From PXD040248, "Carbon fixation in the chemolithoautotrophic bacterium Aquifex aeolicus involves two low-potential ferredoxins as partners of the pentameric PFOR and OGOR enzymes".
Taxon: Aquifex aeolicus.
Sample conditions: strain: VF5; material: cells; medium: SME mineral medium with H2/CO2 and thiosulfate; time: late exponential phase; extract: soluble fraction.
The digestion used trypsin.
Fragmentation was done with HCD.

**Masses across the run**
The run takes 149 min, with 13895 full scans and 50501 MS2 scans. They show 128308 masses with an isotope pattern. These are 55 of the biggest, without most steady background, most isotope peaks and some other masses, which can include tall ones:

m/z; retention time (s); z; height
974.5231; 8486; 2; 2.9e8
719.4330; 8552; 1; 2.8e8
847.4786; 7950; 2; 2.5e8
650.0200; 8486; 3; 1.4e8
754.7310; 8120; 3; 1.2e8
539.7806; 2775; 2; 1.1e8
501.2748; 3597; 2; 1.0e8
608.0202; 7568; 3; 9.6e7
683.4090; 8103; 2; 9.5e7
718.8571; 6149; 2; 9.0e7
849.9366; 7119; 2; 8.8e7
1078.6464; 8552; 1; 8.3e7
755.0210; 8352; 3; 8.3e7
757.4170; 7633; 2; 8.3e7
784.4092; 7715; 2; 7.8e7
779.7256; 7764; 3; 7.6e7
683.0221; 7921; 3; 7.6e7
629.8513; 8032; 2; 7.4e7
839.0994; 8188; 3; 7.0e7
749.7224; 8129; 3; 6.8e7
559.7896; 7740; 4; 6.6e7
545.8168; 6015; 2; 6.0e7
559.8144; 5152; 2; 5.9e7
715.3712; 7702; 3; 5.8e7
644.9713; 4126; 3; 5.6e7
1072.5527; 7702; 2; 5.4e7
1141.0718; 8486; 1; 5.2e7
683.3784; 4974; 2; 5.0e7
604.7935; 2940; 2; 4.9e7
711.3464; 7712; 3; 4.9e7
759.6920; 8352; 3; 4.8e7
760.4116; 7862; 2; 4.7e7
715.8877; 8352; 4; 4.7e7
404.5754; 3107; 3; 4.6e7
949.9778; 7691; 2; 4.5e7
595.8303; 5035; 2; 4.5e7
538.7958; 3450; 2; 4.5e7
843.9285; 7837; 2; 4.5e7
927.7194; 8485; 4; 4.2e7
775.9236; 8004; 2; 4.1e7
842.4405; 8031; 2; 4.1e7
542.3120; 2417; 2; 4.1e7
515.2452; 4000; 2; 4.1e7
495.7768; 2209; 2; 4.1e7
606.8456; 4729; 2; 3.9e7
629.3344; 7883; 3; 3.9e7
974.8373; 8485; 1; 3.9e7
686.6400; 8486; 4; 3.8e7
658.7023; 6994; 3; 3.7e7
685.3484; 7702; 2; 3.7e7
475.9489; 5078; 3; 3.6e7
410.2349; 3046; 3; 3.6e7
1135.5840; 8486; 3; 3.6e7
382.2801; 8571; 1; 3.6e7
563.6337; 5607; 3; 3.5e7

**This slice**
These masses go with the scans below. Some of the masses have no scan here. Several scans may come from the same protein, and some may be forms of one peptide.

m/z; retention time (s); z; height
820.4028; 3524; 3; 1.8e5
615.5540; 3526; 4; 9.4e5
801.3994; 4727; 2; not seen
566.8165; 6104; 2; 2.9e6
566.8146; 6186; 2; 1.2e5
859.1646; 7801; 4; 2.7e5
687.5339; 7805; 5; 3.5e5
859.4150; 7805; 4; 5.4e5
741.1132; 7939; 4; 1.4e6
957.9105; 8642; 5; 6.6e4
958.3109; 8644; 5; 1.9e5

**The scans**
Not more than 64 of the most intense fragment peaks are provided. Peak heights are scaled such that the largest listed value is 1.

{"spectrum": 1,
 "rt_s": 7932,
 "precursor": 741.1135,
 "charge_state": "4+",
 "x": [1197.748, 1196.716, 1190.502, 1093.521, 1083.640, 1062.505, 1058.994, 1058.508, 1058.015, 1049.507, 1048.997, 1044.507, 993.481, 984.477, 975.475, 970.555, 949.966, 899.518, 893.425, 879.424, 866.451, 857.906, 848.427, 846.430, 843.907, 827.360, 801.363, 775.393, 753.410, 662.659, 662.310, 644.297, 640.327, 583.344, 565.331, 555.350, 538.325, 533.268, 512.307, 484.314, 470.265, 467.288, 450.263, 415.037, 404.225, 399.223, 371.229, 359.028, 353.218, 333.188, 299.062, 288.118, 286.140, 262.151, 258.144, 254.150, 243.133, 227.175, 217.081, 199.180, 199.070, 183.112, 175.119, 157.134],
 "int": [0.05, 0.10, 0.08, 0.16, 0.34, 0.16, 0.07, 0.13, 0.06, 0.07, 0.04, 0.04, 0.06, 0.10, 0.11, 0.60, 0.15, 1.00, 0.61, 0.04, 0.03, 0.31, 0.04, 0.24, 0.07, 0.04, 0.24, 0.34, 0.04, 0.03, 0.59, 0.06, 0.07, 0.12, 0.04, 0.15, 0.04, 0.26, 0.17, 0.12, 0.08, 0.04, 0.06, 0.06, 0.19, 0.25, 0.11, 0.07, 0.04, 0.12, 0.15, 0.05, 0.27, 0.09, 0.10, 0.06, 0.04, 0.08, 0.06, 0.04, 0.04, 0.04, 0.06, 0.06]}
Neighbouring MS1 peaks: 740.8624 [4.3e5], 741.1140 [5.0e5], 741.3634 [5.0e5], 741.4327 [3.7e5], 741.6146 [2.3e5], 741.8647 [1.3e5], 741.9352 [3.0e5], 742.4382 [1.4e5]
Hits:
1. KYYEENPEHPGSLGIAISEAIEEAASR with an M+1 precursor (high)
Source protein: Tryptophan synthase beta chain 2 (trpB2, O67409)
Assigned peaks: [(175.119, "y_1"), (262.151, "y_2"), (333.188, "y_3"), (404.225, "y_4"), (533.268, "y_5"), (662.310, "y_6"), (775.393, "y_7"), (846.430, "y_8"), (975.475, "y_9"), (1062.505, "y_10"), (827.360, "b_6"), (1190.502, "b_9"), (801.363, "b_14^2"), (857.906, "b_15^2"), (893.425, "b_16^2"), (949.966, "b_17^2"), (993.481, "b_18^2"), (662.659, "b_18^3"), (1093.521, "b_20^2"), (984.477, "b_18-H2O^2"), (1048.997, "b_19-H2O^2"), (199.070, "int(SE-H2O)"), (217.081, "int(SE)"), (243.133, "int(IE)"), (258.144, "int(GSL)"), (288.118, "int(SEA)"), (371.229, "int(SLGI)"), (1049.507, "b_19-H2O^2 isotope")]

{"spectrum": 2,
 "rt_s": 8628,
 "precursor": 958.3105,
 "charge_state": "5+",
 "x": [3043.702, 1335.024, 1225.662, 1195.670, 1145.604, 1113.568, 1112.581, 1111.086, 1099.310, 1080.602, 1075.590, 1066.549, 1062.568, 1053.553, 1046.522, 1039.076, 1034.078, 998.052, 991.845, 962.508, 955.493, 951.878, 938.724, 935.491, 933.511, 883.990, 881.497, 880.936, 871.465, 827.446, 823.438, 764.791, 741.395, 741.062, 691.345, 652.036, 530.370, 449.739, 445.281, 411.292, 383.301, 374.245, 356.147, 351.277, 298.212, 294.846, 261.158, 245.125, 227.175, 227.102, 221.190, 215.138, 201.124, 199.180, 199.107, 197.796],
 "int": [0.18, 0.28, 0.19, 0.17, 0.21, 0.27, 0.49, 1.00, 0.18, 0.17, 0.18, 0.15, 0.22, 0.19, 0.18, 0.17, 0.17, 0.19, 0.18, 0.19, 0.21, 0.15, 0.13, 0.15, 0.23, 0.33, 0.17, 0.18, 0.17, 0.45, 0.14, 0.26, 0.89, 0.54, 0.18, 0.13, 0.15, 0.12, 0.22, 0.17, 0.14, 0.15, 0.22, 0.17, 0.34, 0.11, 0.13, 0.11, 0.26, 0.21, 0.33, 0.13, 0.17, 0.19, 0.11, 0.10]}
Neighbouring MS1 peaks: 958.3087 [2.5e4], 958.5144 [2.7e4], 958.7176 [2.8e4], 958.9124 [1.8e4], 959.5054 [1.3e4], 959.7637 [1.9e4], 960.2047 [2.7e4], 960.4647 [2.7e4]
Hits:
1. LLAIFPEPLVEQEVSDKEWIDIPEEVLDIYSLWRPTPLHR with an M+2 precursor (fairly high)
Source protein: Tryptophan synthase beta chain 2 (trpB2, O67409)
Assigned peaks: [(827.446, "y_13^2"), (883.990, "y_14^2"), (933.511, "y_15^2"), (998.052, "y_16^2"), (1062.568, "y_17^2"), (1111.086, "y_18^2"), (741.062, "y_18^3"), (227.175, "b_2"), (298.212, "b_3"), (411.292, "b_4"), (881.497, "b_8"), (1112.581, "b_19^2"), (1053.553, "y_17-H2O^2"), (199.180, "a_2"), (383.301, "a_4"), (356.147, "int(PEE)"), (445.281, "int(LAIF)"), (741.395, "y_18^3 isotope")]

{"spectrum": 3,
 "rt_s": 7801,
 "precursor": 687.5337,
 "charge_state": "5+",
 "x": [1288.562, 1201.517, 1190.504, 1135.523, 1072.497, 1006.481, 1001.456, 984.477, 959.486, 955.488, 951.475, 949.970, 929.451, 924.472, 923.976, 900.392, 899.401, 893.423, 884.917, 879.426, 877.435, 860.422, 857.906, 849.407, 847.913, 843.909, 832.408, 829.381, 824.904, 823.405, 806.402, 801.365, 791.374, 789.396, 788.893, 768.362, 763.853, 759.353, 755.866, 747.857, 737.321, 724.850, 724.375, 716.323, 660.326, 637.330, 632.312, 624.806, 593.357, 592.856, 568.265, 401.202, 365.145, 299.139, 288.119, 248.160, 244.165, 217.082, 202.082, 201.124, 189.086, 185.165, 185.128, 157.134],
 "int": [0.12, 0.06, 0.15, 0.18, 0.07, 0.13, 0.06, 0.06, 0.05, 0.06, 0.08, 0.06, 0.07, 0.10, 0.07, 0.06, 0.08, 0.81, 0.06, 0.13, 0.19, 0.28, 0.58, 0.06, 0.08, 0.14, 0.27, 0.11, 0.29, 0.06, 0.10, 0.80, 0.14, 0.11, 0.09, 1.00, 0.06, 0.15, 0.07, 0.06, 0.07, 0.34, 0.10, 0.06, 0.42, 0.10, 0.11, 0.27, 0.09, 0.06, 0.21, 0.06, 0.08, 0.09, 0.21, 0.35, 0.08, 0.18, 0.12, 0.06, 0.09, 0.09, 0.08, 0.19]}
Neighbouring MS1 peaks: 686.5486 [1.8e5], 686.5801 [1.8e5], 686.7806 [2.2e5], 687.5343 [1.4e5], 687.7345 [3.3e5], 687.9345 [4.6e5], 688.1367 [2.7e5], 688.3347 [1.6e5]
Hits:
1. KYYEENPEHPGSLGIAISEAIEEAASREDTK (high)
Source protein: Tryptophan synthase beta chain 2 (trpB2, O67409)
Assigned peaks: [(248.160, "y_2"), (806.402, "y_7"), (877.435, "y_8"), (1006.481, "y_9"), (1135.523, "y_10"), (568.265, "y_10^2"), (624.806, "y_11^2"), (660.326, "y_12^2"), (724.850, "y_13^2"), (768.362, "y_14^2"), (824.904, "y_15^2"), (860.422, "y_16^2"), (1190.504, "b_9"), (801.365, "b_14^2"), (857.906, "b_15^2"), (893.423, "b_16^2"), (949.970, "b_17^2"), (929.451, "b_26^3"), (759.353, "y_14-H2O^2"), (763.853, "b_13-H2O^2"), (884.917, "b_16-NH3^2"), (984.477, "b_18-H2O^2"), (157.134, "int(IA-CO)"), (185.128, "int(IA)"), (189.086, "int(SE-CO)"), (201.124, "int(SL)"), (217.082, "int(SE)"), (288.119, "int(SEA)"), (401.202, "int(AISE)")]

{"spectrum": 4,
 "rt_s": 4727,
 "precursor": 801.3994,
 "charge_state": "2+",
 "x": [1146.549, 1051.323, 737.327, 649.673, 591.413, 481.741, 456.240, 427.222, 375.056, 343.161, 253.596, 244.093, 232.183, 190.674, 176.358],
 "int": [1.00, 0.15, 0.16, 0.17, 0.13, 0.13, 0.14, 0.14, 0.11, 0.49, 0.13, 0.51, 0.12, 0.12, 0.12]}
Hits:
1. [+57.0215]-GEVIPSPSPYTNAGR (very low)
2. GE[+57.0215]VIPSPSPYTNAGR (very low)
Source protein: Tryptophan synthase beta chain 2 (trpB2, O67409), if the peptide is right
Assigned peaks, assuming the first: [(481.741, "y_9^2"), (1146.549, "y_11"), (244.093, "b_2"), (343.161, "b_3"), (456.240, "b_4")]

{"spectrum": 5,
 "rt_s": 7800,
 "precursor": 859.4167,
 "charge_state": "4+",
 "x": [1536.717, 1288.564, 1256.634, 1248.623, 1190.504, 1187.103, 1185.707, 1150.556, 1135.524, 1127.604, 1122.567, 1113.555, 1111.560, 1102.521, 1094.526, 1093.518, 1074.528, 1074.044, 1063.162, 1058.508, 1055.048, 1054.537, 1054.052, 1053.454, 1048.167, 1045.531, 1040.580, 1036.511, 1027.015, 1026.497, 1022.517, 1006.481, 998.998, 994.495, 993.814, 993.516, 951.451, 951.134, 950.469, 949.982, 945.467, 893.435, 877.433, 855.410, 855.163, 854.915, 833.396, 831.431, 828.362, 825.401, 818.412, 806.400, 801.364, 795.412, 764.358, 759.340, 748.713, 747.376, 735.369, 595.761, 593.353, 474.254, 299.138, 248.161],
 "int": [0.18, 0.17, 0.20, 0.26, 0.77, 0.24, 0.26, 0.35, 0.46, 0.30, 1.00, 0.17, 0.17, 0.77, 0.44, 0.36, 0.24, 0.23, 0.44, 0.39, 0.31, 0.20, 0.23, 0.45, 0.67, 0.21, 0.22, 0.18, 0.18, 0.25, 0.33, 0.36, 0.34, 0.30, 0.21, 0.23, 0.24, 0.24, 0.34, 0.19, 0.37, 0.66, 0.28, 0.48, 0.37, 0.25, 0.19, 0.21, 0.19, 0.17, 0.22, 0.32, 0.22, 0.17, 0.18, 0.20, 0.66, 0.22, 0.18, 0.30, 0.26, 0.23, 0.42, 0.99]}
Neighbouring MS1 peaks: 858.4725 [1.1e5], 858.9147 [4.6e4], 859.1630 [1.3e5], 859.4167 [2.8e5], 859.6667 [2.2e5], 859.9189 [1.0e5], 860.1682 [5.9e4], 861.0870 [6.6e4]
Hits:
1. KYYEENPEHPGSLGIAISEAIEEAASREDTK with an M+1 precursor (high)
Source protein: Tryptophan synthase beta chain 2 (trpB2, O67409)
Assigned peaks: [(248.161, "y_2"), (735.369, "y_6"), (806.400, "y_7"), (877.433, "y_8"), (1006.481, "y_9"), (1135.524, "y_10"), (1248.623, "y_11"), (945.467, "y_18^2"), (1045.531, "y_20^2"), (1074.044, "y_21^2"), (1122.567, "y_22^2"), (748.713, "y_22^3"), (993.814, "y_28^3"), (1048.167, "y_29^3"), (1102.521, "y_30^3"), (1053.454, "b_8"), (1190.504, "b_9"), (595.761, "b_9^2"), (801.364, "b_14^2"), (893.435, "b_16^2"), (949.982, "b_17^2"), (1093.518, "b_20^2"), (993.516, "y_19-NH3^2"), (1036.511, "y_20-H2O^2"), (1113.555, "y_22-H2O^2"), (854.915, "p-NH3^4"), (855.163, "p-NH3^4 isotope"), (855.410, "p-NH3^4 2nd isotope")]

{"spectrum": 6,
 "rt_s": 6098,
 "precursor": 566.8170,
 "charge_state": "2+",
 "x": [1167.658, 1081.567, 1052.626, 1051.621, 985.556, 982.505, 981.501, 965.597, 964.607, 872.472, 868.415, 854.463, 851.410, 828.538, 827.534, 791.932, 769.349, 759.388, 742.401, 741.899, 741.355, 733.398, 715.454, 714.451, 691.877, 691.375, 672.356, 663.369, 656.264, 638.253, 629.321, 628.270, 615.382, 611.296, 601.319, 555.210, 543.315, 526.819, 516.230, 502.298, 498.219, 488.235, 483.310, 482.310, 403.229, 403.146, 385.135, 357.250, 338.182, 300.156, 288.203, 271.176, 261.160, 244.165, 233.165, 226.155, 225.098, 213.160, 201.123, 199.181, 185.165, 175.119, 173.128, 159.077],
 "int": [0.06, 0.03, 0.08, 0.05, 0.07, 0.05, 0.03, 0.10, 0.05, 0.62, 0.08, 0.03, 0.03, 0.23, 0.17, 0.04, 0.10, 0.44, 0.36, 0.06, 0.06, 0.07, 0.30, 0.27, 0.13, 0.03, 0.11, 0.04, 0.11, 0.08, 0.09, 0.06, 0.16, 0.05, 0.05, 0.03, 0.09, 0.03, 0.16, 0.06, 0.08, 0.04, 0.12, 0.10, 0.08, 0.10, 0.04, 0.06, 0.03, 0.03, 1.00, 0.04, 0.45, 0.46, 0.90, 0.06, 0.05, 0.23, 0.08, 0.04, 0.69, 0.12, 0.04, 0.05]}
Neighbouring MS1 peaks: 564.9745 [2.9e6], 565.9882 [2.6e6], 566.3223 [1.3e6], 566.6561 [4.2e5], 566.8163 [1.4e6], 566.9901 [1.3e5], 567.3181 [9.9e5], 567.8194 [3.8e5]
Hits:
1. FLLSEGEIPK (high)
Source protein: Tryptophan synthase beta chain 2 (trpB2, O67409)
Assigned peaks: [(244.165, "y_2"), (357.250, "y_3"), (543.315, "y_5"), (672.356, "y_6"), (759.388, "y_7"), (872.472, "y_8"), (985.556, "y_9"), (261.160, "b_2"), (226.155, "y_2-H2O"), (854.463, "y_8-H2O"), (233.165, "a_2"), (300.156, "int(GEI)"), (403.146, "int(SEGE)")]

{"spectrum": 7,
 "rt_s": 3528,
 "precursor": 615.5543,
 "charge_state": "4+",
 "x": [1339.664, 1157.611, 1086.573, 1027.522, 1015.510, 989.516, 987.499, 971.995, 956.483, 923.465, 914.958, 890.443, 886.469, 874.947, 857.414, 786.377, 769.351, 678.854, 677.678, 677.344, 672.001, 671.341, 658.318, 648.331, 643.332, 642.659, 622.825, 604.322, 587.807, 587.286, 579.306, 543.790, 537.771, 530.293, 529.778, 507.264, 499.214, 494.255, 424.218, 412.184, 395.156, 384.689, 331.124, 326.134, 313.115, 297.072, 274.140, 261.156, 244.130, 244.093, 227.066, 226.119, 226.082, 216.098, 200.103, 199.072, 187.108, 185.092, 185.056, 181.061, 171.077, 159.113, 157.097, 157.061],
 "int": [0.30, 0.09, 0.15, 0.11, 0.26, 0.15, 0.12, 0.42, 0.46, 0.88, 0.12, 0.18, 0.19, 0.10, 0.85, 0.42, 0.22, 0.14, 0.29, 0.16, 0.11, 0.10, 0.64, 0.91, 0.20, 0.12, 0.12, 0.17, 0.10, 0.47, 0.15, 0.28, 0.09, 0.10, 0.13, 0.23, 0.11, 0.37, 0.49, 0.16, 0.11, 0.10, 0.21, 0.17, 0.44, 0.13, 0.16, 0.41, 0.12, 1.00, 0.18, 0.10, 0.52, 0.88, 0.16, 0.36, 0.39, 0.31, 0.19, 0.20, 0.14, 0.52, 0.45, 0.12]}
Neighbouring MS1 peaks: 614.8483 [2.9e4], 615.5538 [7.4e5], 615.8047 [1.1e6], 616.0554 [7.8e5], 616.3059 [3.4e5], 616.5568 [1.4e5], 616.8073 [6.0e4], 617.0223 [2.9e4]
Hits:
1. NESVSPPGSHKPNTAVAQAYYNK (high)
Source protein: Tryptophan synthase beta chain 2 (trpB2, O67409)
Assigned peaks: [(261.156, "y_2"), (424.218, "y_3"), (587.286, "y_4"), (658.318, "y_5"), (786.377, "y_6"), (857.414, "y_7"), (956.483, "y_8"), (1027.522, "y_9"), (1339.664, "y_12"), (874.947, "y_16^2"), (923.465, "y_17^2"), (971.995, "y_18^2"), (648.331, "y_18^3"), (1015.510, "y_19^2"), (677.344, "y_19^3"), (244.093, "b_2"), (331.124, "b_3"), (244.130, "y_2-NH3"), (769.351, "y_6-NH3"), (914.958, "y_17-NH3^2"), (226.082, "b_2-H2O"), (227.066, "b_2-NH3"), (313.115, "b_3-H2O"), (412.184, "b_4-H2O"), (499.214, "b_5-H2O"), (216.098, "a_2"), (157.097, "int(SP-CO)"), (159.113, "int(SV-CO)"), (185.092, "int(SP)"), (187.108, "int(SV)"), (200.103, "int(AQ)"), (274.140, "int(SVS)"), (507.264, "int(PGSHK)"), (604.322, "int(PPGSHK)"), (677.678, "y_19^3 isotope")]

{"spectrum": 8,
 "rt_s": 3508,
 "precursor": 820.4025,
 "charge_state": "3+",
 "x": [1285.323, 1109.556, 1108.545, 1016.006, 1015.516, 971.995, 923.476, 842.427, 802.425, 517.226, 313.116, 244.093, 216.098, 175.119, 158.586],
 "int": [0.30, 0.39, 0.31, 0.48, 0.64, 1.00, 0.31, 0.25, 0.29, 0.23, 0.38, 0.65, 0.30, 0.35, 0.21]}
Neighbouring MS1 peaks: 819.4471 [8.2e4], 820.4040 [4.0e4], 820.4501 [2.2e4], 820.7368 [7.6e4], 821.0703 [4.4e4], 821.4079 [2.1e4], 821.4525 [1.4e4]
The same neutral mass as scan 7, in a different charge state and at about the same time. Recurring here: that scan's b_2, y_17^2, y_18^2 and y_19^2.
Hits:
1. NESVSPPGSHKPNTAVAQAYYNK (low)
Source protein: Tryptophan synthase beta chain 2 (trpB2, O67409), if the peptide is right
Assigned peaks: [(923.476, "y_17^2"), (971.995, "y_18^2"), (1015.516, "y_19^2"), (1108.545, "y_21^2"), (244.093, "b_2"), (517.226, "b_5"), (313.116, "b_3-H2O"), (216.098, "a_2")]

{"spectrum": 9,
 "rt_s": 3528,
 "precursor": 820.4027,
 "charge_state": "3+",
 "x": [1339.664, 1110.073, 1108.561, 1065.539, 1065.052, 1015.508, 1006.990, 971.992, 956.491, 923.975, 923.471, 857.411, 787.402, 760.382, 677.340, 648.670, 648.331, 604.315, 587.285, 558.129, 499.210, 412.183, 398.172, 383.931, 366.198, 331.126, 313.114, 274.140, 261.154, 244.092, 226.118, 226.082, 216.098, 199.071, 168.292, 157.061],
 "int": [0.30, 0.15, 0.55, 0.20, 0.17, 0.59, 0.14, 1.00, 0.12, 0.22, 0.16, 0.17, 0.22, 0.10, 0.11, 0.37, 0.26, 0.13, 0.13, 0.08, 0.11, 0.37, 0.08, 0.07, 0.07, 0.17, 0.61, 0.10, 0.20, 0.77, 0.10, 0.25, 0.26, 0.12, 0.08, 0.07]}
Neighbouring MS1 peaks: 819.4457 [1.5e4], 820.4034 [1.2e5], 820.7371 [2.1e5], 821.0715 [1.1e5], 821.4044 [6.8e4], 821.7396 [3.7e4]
The same neutral mass as scan 7, in a different charge state and at about the same time. The peaks in common include that scan's y_2, y_4, y_7, y_8, y_12, y_17^2, y_18^2 and y_19^2.
Hits:
1. NESVSPPGSHKPNTAVAQAYYNK (fairly high)
Source protein: Tryptophan synthase beta chain 2 (trpB2, O67409)
Assigned peaks: [(261.154, "y_2"), (587.285, "y_4"), (857.411, "y_7"), (956.491, "y_8"), (1339.664, "y_12"), (923.471, "y_17^2"), (971.992, "y_18^2"), (1015.508, "y_19^2"), (1065.052, "y_20^2"), (1108.561, "y_21^2"), (244.092, "b_2"), (331.126, "b_3"), (1006.990, "y_19-NH3^2"), (226.082, "b_2-H2O"), (313.114, "b_3-H2O"), (412.183, "b_4-H2O"), (499.210, "b_5-H2O"), (216.098, "a_2"), (274.140, "int(SVS)"), (398.172, "int(AYY)"), (923.975, "y_17^2 isotope")]

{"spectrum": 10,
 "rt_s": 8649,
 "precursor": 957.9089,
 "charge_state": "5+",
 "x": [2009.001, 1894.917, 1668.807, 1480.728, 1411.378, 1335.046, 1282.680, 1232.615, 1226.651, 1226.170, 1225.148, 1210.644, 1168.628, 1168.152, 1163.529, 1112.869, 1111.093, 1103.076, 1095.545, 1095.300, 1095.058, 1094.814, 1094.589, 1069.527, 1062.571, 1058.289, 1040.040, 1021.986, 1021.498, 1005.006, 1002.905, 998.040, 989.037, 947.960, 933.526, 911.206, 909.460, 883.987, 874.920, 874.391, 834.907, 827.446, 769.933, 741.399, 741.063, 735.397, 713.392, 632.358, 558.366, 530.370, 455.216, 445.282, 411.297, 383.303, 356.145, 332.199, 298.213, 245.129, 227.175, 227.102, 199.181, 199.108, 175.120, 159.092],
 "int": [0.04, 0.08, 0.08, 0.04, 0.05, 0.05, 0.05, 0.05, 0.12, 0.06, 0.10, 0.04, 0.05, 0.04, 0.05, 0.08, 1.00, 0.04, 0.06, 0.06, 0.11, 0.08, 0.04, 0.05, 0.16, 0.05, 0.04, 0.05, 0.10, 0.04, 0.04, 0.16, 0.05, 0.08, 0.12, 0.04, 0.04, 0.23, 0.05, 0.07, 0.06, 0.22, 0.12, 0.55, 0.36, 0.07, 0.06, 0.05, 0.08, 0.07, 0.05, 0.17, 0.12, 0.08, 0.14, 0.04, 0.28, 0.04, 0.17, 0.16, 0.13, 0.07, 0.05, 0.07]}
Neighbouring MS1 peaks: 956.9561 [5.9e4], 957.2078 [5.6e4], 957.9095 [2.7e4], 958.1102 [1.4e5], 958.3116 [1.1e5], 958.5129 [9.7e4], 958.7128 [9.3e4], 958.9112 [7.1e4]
Hits:
1. LLAIFPEPLVEQEVSDKEWIDIPEEVLDIYSLWRPTPLHR (fairly high)
Source protein: Tryptophan synthase beta chain 2 (trpB2, O67409)
Assigned peaks: [(175.120, "y_1"), (713.392, "y_11^2"), (769.933, "y_12^2"), (827.446, "y_13^2"), (883.987, "y_14^2"), (933.526, "y_15^2"), (998.040, "y_16^2"), (1062.571, "y_17^2"), (1111.093, "y_18^2"), (741.063, "y_18^3"), (1225.148, "y_20^2"), (227.175, "b_2"), (298.213, "b_3"), (411.297, "b_4"), (558.366, "b_5"), (1226.651, "b_21^2"), (989.037, "y_16-H2O^2"), (199.181, "a_2"), (383.303, "a_4"), (530.370, "a_5"), (199.108, "int(PT)"), (227.102, "int(PE)"), (245.129, "int(FP)"), (332.199, "int(AIF)"), (356.145, "int(PEE)"), (445.282, "int(LAIF)"), (455.216, "int(DIPE)"), (159.092, "immonium W"), (741.399, "y_18^3 isotope")]

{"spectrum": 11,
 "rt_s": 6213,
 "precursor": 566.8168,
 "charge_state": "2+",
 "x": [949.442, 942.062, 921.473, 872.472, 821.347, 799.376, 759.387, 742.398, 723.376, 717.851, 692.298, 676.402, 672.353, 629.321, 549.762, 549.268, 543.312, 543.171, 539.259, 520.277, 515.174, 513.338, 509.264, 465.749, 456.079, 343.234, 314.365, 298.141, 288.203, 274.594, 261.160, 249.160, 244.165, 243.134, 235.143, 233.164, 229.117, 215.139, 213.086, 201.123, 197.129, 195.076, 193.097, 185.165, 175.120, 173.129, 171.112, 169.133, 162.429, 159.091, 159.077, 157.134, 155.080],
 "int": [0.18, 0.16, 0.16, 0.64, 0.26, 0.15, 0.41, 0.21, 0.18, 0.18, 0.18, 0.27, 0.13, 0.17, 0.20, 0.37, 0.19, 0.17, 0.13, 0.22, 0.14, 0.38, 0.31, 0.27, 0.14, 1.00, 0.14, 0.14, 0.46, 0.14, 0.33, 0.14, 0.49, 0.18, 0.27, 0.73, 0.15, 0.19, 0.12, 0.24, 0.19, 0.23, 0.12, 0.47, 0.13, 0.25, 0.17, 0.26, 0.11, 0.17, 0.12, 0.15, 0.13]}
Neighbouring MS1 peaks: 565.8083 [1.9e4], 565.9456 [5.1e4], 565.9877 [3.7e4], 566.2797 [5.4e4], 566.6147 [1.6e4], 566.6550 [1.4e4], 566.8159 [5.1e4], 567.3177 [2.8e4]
The same precursor as scan 6, but 2 min later. Recurring here: scan 6's b_2, y_2, y_5, y_6, y_7 and y_8.
Hits:
1. FLLSEGEIPK (high)
Source protein: Tryptophan synthase beta chain 2 (trpB2, O67409)
Assigned peaks: [(244.165, "y_2"), (543.312, "y_5"), (672.353, "y_6"), (759.387, "y_7"), (872.472, "y_8"), (261.160, "b_2"), (233.164, "a_2")]

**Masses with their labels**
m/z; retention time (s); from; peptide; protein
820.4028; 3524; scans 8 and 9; NESVSPPGSHKPNTAVAQAYYNK; trpB2
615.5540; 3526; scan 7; NESVSPPGSHKPNTAVAQAYYNK; trpB2
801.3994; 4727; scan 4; [+57.0215]-GEVIPSPSPYTNAGR (only a guess); trpB2, if the peptide is right
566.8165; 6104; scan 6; FLLSEGEIPK; trpB2
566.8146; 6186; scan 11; FLLSEGEIPK; trpB2
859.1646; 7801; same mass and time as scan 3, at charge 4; KYYEENPEHPGSLGIAISEAIEEAASREDTK; trpB2
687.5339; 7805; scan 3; KYYEENPEHPGSLGIAISEAIEEAASREDTK; trpB2
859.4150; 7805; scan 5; KYYEENPEHPGSLGIAISEAIEEAASREDTK with an M+1 precursor; trpB2
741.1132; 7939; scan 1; KYYEENPEHPGSLGIAISEAIEEAASR with an M+1 precursor; trpB2
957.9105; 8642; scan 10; LLAIFPEPLVEQEVSDKEWIDIPEEVLDIYSLWRPTPLHR; trpB2
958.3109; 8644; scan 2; LLAIFPEPLVEQEVSDKEWIDIPEEVLDIYSLWRPTPLHR with an M+2 precursor; trpB2

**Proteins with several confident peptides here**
- Scans 1, 2, 3, 5, 6, 7, 9, 10 and 11: 5 peptides of Tryptophan synthase beta chain 2 (trpB2, O67409). These scans cover residues 4-13, 43-82, 100-122 and 192-222 of its 434 residues. Scans 4 and 8 may belong here too.